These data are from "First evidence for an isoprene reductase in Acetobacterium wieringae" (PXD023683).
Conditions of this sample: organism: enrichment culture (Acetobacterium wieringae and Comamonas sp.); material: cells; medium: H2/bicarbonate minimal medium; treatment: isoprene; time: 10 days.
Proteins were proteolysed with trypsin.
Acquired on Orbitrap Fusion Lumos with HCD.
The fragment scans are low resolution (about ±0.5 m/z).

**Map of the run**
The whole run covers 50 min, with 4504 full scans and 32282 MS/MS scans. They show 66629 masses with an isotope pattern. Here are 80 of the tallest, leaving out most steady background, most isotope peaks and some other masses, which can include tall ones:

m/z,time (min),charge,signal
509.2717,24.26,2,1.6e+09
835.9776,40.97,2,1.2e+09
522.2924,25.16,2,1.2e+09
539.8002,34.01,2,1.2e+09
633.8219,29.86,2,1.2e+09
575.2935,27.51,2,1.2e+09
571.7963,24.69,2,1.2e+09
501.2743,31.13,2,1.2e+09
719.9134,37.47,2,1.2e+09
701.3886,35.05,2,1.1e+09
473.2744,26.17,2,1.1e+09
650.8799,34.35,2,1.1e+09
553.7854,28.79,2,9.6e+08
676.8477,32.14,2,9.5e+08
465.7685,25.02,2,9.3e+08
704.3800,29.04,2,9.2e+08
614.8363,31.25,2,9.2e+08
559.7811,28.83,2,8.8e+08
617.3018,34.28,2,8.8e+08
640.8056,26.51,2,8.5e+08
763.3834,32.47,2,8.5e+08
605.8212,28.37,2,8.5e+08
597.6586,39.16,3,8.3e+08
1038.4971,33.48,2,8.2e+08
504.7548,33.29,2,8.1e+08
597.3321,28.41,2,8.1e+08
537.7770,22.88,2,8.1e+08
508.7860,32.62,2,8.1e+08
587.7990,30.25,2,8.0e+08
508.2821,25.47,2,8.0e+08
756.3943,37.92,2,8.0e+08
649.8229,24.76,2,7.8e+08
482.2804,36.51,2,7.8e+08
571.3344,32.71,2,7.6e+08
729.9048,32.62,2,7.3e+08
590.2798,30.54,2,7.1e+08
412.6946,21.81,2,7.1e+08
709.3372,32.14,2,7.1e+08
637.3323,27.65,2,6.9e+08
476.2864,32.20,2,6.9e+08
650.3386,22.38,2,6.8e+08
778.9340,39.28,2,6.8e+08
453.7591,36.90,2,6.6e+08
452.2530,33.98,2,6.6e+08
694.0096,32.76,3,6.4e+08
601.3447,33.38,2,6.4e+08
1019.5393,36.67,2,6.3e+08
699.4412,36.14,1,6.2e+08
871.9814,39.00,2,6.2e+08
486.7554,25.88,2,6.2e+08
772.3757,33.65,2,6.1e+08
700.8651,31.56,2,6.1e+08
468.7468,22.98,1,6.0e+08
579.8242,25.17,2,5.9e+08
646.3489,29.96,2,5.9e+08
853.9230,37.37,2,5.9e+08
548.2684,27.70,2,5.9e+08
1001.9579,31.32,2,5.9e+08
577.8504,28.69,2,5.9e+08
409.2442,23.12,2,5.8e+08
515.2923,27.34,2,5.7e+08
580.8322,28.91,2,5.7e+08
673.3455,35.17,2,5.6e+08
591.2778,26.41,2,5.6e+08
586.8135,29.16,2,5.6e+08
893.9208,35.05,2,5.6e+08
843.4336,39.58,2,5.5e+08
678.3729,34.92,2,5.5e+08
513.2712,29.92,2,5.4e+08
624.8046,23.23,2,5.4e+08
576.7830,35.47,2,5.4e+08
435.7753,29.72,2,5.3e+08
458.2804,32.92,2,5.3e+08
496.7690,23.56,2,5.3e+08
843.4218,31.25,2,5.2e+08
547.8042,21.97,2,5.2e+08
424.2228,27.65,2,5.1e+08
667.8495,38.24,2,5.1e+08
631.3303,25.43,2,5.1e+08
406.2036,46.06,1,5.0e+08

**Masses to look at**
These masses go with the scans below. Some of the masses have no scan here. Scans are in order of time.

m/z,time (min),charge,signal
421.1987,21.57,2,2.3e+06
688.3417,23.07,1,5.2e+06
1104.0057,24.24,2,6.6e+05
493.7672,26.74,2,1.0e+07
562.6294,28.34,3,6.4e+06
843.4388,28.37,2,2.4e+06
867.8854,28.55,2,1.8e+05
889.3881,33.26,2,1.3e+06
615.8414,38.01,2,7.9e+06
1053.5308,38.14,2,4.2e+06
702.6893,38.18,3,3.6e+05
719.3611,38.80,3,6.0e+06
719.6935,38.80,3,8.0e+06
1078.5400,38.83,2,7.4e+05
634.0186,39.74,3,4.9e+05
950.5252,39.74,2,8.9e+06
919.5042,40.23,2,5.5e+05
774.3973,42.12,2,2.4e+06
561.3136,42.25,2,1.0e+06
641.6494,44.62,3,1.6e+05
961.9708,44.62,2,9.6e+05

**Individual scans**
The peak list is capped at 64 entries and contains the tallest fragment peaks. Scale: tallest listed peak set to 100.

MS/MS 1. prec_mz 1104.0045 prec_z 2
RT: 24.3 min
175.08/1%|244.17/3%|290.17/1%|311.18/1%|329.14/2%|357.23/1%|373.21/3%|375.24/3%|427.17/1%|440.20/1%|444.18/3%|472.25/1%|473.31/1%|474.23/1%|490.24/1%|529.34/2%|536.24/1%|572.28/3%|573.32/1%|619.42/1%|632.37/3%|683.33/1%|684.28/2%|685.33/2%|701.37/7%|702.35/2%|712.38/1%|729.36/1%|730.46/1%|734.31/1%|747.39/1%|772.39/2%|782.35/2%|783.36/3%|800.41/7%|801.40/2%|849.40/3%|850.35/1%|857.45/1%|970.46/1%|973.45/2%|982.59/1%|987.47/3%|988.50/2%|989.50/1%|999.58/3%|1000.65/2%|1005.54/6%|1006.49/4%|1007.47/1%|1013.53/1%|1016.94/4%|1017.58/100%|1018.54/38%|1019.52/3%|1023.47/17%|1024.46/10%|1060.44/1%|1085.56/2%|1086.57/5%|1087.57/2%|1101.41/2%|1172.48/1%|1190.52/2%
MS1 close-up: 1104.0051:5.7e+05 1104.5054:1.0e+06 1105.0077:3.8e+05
Fragment assignments: -
Putative peptide: no confident match

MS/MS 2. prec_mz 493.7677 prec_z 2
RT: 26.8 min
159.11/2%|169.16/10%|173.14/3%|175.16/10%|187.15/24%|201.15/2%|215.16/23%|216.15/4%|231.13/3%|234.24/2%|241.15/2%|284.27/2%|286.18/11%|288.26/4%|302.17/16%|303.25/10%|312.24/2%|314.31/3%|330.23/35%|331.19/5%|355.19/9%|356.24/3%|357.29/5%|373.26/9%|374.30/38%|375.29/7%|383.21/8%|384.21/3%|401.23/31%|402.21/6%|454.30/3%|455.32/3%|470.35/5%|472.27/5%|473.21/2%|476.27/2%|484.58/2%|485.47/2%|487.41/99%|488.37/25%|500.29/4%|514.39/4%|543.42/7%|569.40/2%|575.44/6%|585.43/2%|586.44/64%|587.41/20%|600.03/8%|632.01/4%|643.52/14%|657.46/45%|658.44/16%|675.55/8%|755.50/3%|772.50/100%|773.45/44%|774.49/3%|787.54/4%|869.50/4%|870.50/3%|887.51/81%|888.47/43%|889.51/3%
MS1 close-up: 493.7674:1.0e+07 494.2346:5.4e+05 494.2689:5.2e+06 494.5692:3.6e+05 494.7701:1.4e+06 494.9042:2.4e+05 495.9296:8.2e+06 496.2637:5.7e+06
Fragment assignments:
y1	175.16
y2	303.25
y3	374.30
y4	487.41
y5	586.44
y6	657.46
y7	772.50
y8	887.51
b2	215.16
b3	330.23
b4	401.23
b5	500.29
y2-17	286.18
y3-17	357.29
y4-17	470.35
y5-17	569.40
y7-17	755.50
y8-18	869.50
b3-18	312.24
b4-18	383.21
a2	187.15
a3	302.17
a4	373.26
a5	472.27
a6	585.43
y3+i	375.29
b4+i	402.21
y4+i	488.37
y5+i	587.41
y6+i	658.44
y7+i	773.45
y8+i	888.47
Putative peptide: VDDAVLAQR - confident

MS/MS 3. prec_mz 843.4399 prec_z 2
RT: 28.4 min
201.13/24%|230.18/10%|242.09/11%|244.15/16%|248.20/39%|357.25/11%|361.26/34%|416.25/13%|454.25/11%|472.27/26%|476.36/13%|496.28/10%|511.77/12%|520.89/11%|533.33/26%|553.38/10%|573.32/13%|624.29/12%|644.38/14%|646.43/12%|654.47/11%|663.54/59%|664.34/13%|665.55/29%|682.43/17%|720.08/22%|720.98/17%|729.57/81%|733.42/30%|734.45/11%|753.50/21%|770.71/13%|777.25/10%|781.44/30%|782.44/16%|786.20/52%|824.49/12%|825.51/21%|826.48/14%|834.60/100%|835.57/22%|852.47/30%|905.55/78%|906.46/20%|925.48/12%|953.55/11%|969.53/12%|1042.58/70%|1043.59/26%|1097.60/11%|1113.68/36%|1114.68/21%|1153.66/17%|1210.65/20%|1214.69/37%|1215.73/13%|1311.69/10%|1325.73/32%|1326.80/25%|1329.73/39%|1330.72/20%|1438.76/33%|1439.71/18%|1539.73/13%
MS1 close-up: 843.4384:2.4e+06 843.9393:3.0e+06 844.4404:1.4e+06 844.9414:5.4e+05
Fragment assignments:
y2	248.20
y3	361.26
y4	476.36
y5	533.33
y6	646.43
y7	733.42
y9	905.55
y10	1042.58
y11	1113.68
y12	1214.69
y13	1329.73
y13^2	665.55
y14^2	729.57
y15^2	786.20
b3	357.25
b4	472.27
b5	573.32
b6	644.38
b7	781.44
b8	852.47
b9	953.55
b10^2	520.89
b11	1153.66
b12	1210.65
b13	1325.73
b13^2	663.54
b14	1438.76
b14^2	720.08
b15	1539.73
y2-18	230.18
y13-18	1311.69
b4-18	454.25
a2	201.13
a7	753.50
a8	824.49
a9	925.48
y7+i	734.45
b7+i	782.44
y9+i	906.46
y10+i	1043.59
y11+i	1114.68
y12+i	1215.73
b13+i	1326.80
y13+i	1330.72
b14+i	1439.71
Putative peptide: DIKDTAHATSIGDLTK - confident

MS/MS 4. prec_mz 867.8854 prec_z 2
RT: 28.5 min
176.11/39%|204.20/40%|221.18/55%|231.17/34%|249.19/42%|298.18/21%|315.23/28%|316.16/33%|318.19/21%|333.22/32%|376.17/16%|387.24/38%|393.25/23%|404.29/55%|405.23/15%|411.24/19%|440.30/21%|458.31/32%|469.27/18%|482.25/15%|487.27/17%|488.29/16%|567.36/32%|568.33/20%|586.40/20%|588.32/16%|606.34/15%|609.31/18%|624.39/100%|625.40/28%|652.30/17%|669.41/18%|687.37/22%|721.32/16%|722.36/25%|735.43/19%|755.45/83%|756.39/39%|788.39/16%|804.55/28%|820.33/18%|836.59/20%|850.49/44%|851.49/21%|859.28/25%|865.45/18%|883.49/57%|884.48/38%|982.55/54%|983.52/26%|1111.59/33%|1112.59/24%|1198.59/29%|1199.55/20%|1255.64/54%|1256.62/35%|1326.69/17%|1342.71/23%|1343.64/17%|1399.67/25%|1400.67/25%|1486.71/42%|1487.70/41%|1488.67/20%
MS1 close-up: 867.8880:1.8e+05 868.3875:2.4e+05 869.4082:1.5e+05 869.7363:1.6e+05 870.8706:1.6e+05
Fragment assignments:
y2	204.20
y3	333.22
y4	404.29
y5	567.36
y6	624.39
y7	755.45
y8	883.49
y9	982.55
y10	1111.59
y11	1198.59
y12	1255.64
y13	1342.71
y14	1399.67
y15	1486.71
b2	249.19
b4	393.25
y3-18	315.23
y4-17	387.24
y8-18	865.45
b2-18	231.17
b3-18	318.19
a2	221.18
b7-18 or y6-18	606.34
prec-18^2	859.28
y4+i	405.23
y6+i	625.40
y7+i	756.39
y8+i	884.48
y9+i	983.52
y10+i	1112.59
y11+i	1199.55
y12+i	1256.62
y13+i	1343.64
y14+i	1400.67
y15+i	1487.70
Putative peptide: FTSGSGSEVQMGYAEGK - confident

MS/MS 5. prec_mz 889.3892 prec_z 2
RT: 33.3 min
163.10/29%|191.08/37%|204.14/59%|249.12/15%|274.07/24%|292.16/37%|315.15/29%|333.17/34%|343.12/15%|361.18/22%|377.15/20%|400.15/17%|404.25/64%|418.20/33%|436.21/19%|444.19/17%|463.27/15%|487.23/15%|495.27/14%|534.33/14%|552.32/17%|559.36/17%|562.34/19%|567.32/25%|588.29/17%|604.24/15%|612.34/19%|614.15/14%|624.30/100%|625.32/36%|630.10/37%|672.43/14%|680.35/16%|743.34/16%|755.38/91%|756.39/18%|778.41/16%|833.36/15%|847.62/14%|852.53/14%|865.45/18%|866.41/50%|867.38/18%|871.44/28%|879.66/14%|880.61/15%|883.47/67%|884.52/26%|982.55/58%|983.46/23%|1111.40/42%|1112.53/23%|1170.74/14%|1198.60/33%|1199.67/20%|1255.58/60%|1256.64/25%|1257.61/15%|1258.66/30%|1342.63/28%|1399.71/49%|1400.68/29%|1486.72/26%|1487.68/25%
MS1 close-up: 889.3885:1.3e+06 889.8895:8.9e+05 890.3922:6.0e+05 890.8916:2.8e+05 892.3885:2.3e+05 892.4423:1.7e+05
Compared with scan 4, this peptide measures about 43.01 Da heavier. The peaks in common include scan 4's y8, y9, y10, y11, y12, y13, y14 and y15. Shifted by that mass: scan 4's b2 to 292.16, b4 to 436.21.
Fragment assignments:
y2	204.14
y3	333.17
y4	404.25
y5	567.32
y6	624.30
y7	755.38
y8	883.47
y9	982.55
y10	1111.40
y11	1198.60
y12	1255.58
y13	1342.63
y14	1399.71
y15	1486.72
b1	191.08
b2	292.16
b4	436.21
y3-18	315.15
y8-18	865.45
y8-17	866.41
b2-18	274.07
b3-18	361.18
b4-18	418.20
b6-18	562.34
b8-18	778.41
a1	163.10
a5	495.27
a6	552.32
prec-18^2	880.61
y6+i	625.32
y7+i	756.39
y8-17+i	867.38
y8+i	884.52
y9+i	983.46
y10+i	1112.53
y11+i	1199.67
y12+i	1256.64
y14+i	1400.68
y15+i	1487.68
Putative peptide: (+43.01)-FTSGSGSEVQMGYAEGK - leaning

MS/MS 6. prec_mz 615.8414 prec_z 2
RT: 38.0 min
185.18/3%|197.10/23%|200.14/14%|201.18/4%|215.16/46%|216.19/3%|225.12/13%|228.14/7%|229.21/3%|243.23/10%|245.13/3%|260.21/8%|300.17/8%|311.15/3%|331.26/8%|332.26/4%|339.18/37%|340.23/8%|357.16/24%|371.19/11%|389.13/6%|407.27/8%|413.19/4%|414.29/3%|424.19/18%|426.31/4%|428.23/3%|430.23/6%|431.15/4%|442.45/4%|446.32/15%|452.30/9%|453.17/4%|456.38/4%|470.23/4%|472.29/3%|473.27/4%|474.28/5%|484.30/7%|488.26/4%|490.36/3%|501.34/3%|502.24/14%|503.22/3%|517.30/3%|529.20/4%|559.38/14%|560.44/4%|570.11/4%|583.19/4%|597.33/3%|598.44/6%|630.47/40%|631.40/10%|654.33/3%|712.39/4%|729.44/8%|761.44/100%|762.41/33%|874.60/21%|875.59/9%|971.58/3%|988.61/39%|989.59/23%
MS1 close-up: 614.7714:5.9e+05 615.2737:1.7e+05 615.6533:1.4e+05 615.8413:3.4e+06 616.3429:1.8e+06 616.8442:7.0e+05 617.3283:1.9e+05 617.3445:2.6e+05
Fragment assignments:
y2	260.21
y3	331.26
y4	446.32
y5	559.38
y6	630.47
y7	761.44
y8	874.60
y9	988.61
b3	357.16
b4	470.23
b2-18	225.12
b3-18	339.18
b4-18	452.30
b6-18	654.33
a2	215.16
b2 or y2-17	243.23
y5+i	560.44
y6+i	631.40
y7+i	762.41
y8+i	875.59
y9+i	989.59
Putative peptide: EINIMAIDAIK - confident

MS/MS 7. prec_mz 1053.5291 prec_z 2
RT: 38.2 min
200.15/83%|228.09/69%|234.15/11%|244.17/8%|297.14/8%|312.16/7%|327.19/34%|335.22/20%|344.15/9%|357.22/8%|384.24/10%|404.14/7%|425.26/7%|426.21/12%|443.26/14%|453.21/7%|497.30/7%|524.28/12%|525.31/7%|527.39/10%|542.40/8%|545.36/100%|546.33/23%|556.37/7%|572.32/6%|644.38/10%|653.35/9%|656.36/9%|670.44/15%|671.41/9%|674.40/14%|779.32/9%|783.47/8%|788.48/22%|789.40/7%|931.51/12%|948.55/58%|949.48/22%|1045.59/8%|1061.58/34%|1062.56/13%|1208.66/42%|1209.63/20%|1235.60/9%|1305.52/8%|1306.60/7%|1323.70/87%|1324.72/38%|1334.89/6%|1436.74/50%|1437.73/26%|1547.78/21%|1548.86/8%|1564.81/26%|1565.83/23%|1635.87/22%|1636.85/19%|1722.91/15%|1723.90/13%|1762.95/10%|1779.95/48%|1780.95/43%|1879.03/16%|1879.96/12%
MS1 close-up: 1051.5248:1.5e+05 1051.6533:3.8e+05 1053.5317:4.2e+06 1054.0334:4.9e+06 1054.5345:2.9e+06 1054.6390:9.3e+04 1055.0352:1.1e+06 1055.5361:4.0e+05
Fragment assignments:
y2	234.15
y3	335.22
y5	545.36
y6	674.40
y7	788.48
y8	948.55
y9	1061.58
y10	1208.66
y11	1323.70
y12	1436.74
y13	1564.81
y14	1635.87
y15	1722.91
y16	1779.95
y17	1879.03
b2	228.09
b3	327.19
b4	384.24
b6	542.40
b7	670.44
b8	783.47
b10	1045.59
y5-18	527.39
y6-18	656.36
y8-17	931.51
y13-17	1547.78
y16-17	1762.95
b5-18	453.21
b6-18	524.28
b7-17	653.35
a2	200.15
a5	443.26
y5+i	546.33
y7+i	789.40
y8+i	949.48
y9+i	1062.56
y10+i	1209.63
y11+i	1324.72
y12+i	1437.73
y13-17+i	1548.86
y13+i	1565.83
y14+i	1636.85
y15+i	1723.90
y16+i	1780.95
y17+i	1879.96
Putative peptide: NIVGSAQIDFLC(+57.02)NEPLTSK - confident

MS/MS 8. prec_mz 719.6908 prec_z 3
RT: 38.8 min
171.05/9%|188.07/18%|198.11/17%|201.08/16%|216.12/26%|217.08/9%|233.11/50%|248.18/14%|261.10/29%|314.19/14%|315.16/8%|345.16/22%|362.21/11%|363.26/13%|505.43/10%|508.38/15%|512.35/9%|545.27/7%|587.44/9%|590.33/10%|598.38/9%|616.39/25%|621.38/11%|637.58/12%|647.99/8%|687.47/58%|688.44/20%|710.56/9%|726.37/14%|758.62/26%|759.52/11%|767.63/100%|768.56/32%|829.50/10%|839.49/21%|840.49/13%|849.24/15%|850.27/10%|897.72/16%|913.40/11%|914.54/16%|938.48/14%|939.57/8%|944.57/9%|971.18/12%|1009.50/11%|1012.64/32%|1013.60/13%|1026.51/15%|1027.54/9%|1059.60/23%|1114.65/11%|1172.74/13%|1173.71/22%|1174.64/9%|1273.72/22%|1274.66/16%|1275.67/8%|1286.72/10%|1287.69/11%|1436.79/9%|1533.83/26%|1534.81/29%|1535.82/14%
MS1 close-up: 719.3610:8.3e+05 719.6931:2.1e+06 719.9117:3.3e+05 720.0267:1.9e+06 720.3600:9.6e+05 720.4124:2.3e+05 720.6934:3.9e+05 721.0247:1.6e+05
Fragment assignments:
y2	248.18
y4	508.38
y5	621.38
y7	829.50
y8	944.57
y9	1059.60
y10	1172.74
y11	1273.72
y11^2	637.58
y12	1436.79
y13	1533.83
y13^2	767.63
y14^2	849.24
y15^2	897.72
y16^2	971.18
y16^3	647.99
b2	216.12
b3	363.26
y17-18^2	1012.64
b2-18	198.11
b3-18	345.16
a2	188.07
y6 or y13-18^2	758.62
y11+i	1274.66
y13+i	1534.81
Putative peptide: NTFPYPYTLDDAHLFITK isolated at M+1 - doubtful

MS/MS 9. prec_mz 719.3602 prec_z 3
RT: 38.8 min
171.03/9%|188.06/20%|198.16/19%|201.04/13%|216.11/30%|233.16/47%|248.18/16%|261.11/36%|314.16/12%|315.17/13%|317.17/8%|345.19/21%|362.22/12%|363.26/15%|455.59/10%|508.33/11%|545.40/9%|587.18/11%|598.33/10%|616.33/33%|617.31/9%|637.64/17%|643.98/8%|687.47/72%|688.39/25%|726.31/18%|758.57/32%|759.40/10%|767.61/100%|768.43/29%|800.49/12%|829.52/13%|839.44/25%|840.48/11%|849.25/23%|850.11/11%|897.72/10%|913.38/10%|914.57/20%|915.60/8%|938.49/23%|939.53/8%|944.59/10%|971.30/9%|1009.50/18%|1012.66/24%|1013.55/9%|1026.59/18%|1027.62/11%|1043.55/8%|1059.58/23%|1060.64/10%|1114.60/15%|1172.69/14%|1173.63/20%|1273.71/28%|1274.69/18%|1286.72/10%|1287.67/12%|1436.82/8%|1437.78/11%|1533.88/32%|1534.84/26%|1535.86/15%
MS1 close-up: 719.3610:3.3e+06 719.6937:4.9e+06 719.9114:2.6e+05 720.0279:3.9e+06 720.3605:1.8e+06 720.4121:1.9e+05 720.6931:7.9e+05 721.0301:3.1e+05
Fragment assignments:
y2	248.18
y4	508.33
y6	758.57
y7	829.52
y8	944.59
y9	1059.58
y10	1172.69
y10^2	587.18
y11	1273.71
y11^2	637.64
y12	1436.82
y13	1533.88
y13^2	767.61
y14^2	849.25
y15^2	897.72
y16^2	971.30
b2	216.11
b3	363.26
y17-18^2	1012.66
b2-18	198.16
b3-18	345.19
a2	188.06
y6+i	759.40
y9+i	1060.64
y11+i	1274.69
y13+i	1534.84
Putative peptide: NTFPYPYTLDDAHLFITK - confident

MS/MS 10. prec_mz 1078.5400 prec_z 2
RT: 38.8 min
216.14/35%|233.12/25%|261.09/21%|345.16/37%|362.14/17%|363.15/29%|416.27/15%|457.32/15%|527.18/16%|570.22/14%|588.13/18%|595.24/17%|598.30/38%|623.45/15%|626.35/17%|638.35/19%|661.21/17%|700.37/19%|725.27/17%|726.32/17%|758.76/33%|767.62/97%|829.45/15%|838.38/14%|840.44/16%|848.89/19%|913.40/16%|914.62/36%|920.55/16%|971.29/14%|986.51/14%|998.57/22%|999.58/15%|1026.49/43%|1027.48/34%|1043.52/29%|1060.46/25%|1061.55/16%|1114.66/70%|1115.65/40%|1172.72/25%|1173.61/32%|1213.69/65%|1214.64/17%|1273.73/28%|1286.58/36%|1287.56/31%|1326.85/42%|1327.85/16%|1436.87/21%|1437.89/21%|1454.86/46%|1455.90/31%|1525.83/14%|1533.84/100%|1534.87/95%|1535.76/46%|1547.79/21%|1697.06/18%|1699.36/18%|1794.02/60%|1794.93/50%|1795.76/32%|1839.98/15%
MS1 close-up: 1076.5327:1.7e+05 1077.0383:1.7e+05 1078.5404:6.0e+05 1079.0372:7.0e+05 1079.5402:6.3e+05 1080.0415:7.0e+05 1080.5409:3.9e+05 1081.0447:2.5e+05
Same neutral mass as scan 9, at another charge and at about the same time. The peaks in common include that scan's y7, y10, y11, y12, y13, y13^2, y14^2 and y16^2.
Fragment assignments:
y7	829.45
y10	1172.72
y11	1273.73
y12	1436.87
y13	1533.84
y13^2	767.62
y14	1697.06
y14^2	848.89
y15	1794.02
y16^2	971.29
b2	216.14
b3	363.15
b5	623.45
b3-18	345.16
a5	595.24
y6 or y13-18^2	758.76
y12+i	1437.89
y13+i	1534.87
y15+i	1794.93
Putative peptide: NTFPYPYTLDDAHLFITK - confident

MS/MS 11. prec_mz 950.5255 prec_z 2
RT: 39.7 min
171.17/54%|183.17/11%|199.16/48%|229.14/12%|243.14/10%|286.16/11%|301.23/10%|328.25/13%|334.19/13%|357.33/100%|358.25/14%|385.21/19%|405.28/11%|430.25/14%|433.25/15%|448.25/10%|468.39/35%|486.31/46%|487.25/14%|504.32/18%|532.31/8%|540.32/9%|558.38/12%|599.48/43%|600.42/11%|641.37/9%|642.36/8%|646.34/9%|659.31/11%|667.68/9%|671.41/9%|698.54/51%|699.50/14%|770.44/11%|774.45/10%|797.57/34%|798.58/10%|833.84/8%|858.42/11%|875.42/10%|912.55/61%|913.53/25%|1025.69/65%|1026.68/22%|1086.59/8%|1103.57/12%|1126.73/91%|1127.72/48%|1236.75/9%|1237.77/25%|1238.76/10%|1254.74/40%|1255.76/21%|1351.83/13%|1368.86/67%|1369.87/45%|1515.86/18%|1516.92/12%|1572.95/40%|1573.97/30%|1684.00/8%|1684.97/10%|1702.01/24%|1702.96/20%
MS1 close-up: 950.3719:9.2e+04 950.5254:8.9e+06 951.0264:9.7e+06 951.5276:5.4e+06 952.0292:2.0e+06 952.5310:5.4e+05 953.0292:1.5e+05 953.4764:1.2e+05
Fragment assignments:
y3	357.33
y4	486.31
y5	599.48
y6	698.54
y7	797.57
y8	912.55
y9	1025.69
y10	1126.73
y11	1254.74
y12	1368.86
y13	1515.86
y14	1572.95
y15	1702.01
b2	199.16
b3	328.25
b4	385.21
b5	532.31
b6	646.34
b7	774.45
b8	875.42
b10	1103.57
y2-17	243.14
y11-18	1236.75
y11-17	1237.77
y12-17	1351.83
y15-18	1684.00
y15-17	1684.97
b8-17	858.42
b10-17	1086.59
a2	171.17
a5	504.32
y3+i	358.25
y4+i	487.25
y5+i	600.42
y6+i	699.50
y7+i	798.58
y8+i	913.53
y9+i	1026.68
y10+i	1127.72
y11-17+i	1238.76
y11+i	1255.76
y12+i	1369.87
y13+i	1516.92
y14+i	1573.97
y15+i	1702.96
Putative peptide: VVEGFNQTLDVVIEPIK - confident

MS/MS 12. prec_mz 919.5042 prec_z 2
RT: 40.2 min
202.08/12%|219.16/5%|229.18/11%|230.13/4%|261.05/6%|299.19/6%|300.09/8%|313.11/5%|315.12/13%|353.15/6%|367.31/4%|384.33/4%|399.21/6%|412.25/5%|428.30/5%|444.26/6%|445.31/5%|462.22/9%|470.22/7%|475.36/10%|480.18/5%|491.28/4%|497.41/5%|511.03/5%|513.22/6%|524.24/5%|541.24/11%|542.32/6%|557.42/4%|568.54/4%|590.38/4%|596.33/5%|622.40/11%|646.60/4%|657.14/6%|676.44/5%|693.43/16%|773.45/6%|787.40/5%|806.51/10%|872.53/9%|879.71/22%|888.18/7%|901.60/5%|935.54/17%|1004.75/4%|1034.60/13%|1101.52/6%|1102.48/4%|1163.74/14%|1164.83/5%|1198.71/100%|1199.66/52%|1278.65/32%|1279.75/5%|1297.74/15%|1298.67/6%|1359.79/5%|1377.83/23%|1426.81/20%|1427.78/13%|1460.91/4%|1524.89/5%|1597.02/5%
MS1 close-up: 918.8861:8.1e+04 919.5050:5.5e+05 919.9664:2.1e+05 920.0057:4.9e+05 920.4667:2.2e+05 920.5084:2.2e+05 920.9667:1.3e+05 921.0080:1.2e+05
Fragment assignments:
y4	444.26
y5	557.42
y7	773.45
y8	872.53
y10	1101.52
y11	1198.71
y12	1297.74
y13	1426.81
y15	1597.02
b4	299.19
b5	412.25
b6	541.24
b7-18	622.40
b14-17	1377.83
a5	384.33
y10+i	1102.48
y11+i	1199.66
y12+i	1298.67
y13+i	1427.78
Putative peptide: AAVGIEVPNDVSEIVGLR - confident

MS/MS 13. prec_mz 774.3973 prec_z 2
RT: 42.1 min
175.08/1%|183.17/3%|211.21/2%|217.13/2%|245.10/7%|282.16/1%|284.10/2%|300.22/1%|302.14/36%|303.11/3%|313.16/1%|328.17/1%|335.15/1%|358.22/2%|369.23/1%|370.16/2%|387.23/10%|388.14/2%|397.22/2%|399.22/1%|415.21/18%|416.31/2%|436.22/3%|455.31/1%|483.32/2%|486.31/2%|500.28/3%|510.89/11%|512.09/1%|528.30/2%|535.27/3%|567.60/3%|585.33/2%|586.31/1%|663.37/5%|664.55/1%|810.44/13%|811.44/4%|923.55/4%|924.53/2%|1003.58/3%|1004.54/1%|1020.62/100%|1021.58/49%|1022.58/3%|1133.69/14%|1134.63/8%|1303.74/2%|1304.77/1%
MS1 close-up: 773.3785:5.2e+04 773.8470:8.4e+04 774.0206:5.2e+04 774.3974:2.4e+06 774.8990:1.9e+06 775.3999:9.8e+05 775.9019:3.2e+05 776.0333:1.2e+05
Fragment assignments:
y2	335.15
y3	436.22
y4	535.27
y5	663.37
y6	810.44
y7	923.55
y8	1020.62
y8^2	510.89
y9	1133.69
y9^2	567.60
b2	245.10
b3	302.14
b4	415.21
b5	528.30
y8-17	1003.58
b3-18	284.10
b4-18	397.22
a2	217.13
a4	387.23
a5	500.28
b4+i	416.31
y5+i	664.55
y6+i	811.44
y7+i	924.53
y8-17+i	1004.54
y8+i	1021.58
y9+i	1134.63
Putative peptide: DEGLLPIFQVTC(+57.02)R - confident

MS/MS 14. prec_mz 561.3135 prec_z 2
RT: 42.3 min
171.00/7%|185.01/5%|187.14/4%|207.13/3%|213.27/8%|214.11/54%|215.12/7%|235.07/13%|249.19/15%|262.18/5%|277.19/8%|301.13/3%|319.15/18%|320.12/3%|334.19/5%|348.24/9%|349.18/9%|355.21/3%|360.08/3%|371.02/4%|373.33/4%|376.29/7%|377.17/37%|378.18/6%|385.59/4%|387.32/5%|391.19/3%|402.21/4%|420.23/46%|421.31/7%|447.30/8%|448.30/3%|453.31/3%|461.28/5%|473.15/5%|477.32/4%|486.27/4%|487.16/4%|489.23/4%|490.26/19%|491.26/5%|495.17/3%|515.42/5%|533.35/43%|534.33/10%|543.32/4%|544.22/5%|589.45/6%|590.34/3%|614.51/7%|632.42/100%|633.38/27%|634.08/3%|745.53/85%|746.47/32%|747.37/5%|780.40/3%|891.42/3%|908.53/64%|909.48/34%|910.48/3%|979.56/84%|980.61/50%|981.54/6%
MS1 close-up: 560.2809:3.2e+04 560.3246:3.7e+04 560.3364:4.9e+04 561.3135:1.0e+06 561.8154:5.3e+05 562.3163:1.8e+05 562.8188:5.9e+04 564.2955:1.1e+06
Fragment assignments:
y2	262.18
y3	319.15
y4	420.23
y5	533.35
y6	632.42
y7	745.53
y7^2	373.33
y8	908.53
y9	979.56
b2	214.11
b3	377.17
b4	490.26
b5	589.45
y3-18	301.13
y4-18	402.21
b3+i	378.18
y4+i	421.31
b4+i	491.26
y5+i	534.33
y6+i	633.38
y7+i	746.47
y8+i	909.48
y9+i	980.61
Putative peptide: (+43.01)-VAYIVLTGDK - leaning

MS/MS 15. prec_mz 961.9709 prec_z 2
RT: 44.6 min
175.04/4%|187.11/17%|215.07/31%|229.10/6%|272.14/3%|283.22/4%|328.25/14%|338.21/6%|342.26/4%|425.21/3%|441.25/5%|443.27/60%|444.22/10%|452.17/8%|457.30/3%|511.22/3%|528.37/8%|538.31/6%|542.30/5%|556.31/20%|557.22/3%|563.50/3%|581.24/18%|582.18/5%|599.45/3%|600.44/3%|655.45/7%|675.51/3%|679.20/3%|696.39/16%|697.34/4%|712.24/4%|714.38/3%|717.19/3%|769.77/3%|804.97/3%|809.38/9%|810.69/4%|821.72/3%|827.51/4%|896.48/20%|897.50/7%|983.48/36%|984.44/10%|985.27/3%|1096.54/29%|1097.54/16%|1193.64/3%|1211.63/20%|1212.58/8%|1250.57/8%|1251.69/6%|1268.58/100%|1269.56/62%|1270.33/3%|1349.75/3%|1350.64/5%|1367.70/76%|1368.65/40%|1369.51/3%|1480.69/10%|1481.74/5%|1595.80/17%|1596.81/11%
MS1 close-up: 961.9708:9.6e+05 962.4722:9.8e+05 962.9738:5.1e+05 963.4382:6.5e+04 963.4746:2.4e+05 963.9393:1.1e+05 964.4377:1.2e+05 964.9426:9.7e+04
Fragment assignments:
y1	175.04
y2	338.21
y3	452.17
y4	581.24
y5	696.39
y6	809.38
y7	896.48
y8	983.48
y9	1096.54
y10	1211.63
y11	1268.58
y12	1367.70
y13	1480.69
y14	1595.80
b2	215.07
b3	328.25
b4	443.27
b5	556.31
b6	655.45
b8	827.51
y5-17	679.20
y10-18	1193.64
y11-18	1250.57
y12-18	1349.75
y12-17	1350.64
b4-18	425.21
b5-18	538.31
a2	187.11
a5	528.37
b4+i	444.22
b5+i	557.22
y4+i	582.18
y5+i	697.34
y7+i	897.50
y8+i	984.44
y9+i	1097.54
y10+i	1212.58
y11-18+i	1251.69
y11+i	1269.56
y12+i	1368.65
y13+i	1481.74
y14+i	1596.81
Putative peptide: DVLDIVGDLSSLDENYR - confident

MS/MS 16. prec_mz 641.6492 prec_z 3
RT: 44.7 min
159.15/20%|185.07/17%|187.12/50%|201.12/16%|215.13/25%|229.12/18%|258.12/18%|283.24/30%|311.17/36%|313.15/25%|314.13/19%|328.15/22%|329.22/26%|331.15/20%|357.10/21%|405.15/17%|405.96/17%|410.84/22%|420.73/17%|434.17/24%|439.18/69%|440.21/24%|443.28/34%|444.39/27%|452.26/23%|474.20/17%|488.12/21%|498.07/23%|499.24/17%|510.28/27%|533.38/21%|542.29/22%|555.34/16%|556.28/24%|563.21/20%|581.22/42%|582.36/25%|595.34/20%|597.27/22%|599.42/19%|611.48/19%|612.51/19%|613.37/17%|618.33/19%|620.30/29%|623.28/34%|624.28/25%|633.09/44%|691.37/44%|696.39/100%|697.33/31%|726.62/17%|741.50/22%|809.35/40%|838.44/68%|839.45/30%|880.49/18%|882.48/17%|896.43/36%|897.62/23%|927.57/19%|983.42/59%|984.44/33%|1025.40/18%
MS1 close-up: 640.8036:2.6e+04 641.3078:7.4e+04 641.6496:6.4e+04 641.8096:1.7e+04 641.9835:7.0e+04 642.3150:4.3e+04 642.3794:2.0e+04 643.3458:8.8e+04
Same neutral mass as scan 15, in a different charge state and at about the same time. Shared peaks include that scan's b4, b5, y3, y4, y5, y6, y7 and y8.
Fragment assignments:
y3	452.26
y4	581.22
y5	696.39
y6	809.35
y7	896.43
y8	983.42
b2	215.13
b3	328.15
b4	443.28
b5	556.28
a2	187.12
y5+i	697.33
y7+i	897.62
y8+i	984.44
Putative peptide: DVLDIVGDLSSLDENYR - confident

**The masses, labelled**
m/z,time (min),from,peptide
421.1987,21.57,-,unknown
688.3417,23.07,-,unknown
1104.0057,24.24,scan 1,unknown
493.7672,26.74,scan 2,VDDAVLAQR
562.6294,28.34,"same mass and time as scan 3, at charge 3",DIKDTAHATSIGDLTK
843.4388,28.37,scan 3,DIKDTAHATSIGDLTK
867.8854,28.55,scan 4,FTSGSGSEVQMGYAEGK
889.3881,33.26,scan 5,(+43.01)-FTSGSGSEVQMGYAEGK (uncertain)
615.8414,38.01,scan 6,EINIMAIDAIK
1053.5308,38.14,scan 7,NIVGSAQIDFLC(+57.02)NEPLTSK
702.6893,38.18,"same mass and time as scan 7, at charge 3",NIVGSAQIDFLC(+57.02)NEPLTSK
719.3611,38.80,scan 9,NTFPYPYTLDDAHLFITK
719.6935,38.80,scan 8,NTFPYPYTLDDAHLFITK isolated at M+1 (only a guess)
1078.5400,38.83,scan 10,NTFPYPYTLDDAHLFITK
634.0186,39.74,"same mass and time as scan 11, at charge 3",VVEGFNQTLDVVIEPIK
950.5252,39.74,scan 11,VVEGFNQTLDVVIEPIK
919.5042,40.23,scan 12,AAVGIEVPNDVSEIVGLR
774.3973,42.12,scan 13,DEGLLPIFQVTC(+57.02)R
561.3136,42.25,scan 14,(+43.01)-VAYIVLTGDK (uncertain)
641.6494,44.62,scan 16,DVLDIVGDLSSLDENYR
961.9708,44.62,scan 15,DVLDIVGDLSSLDENYR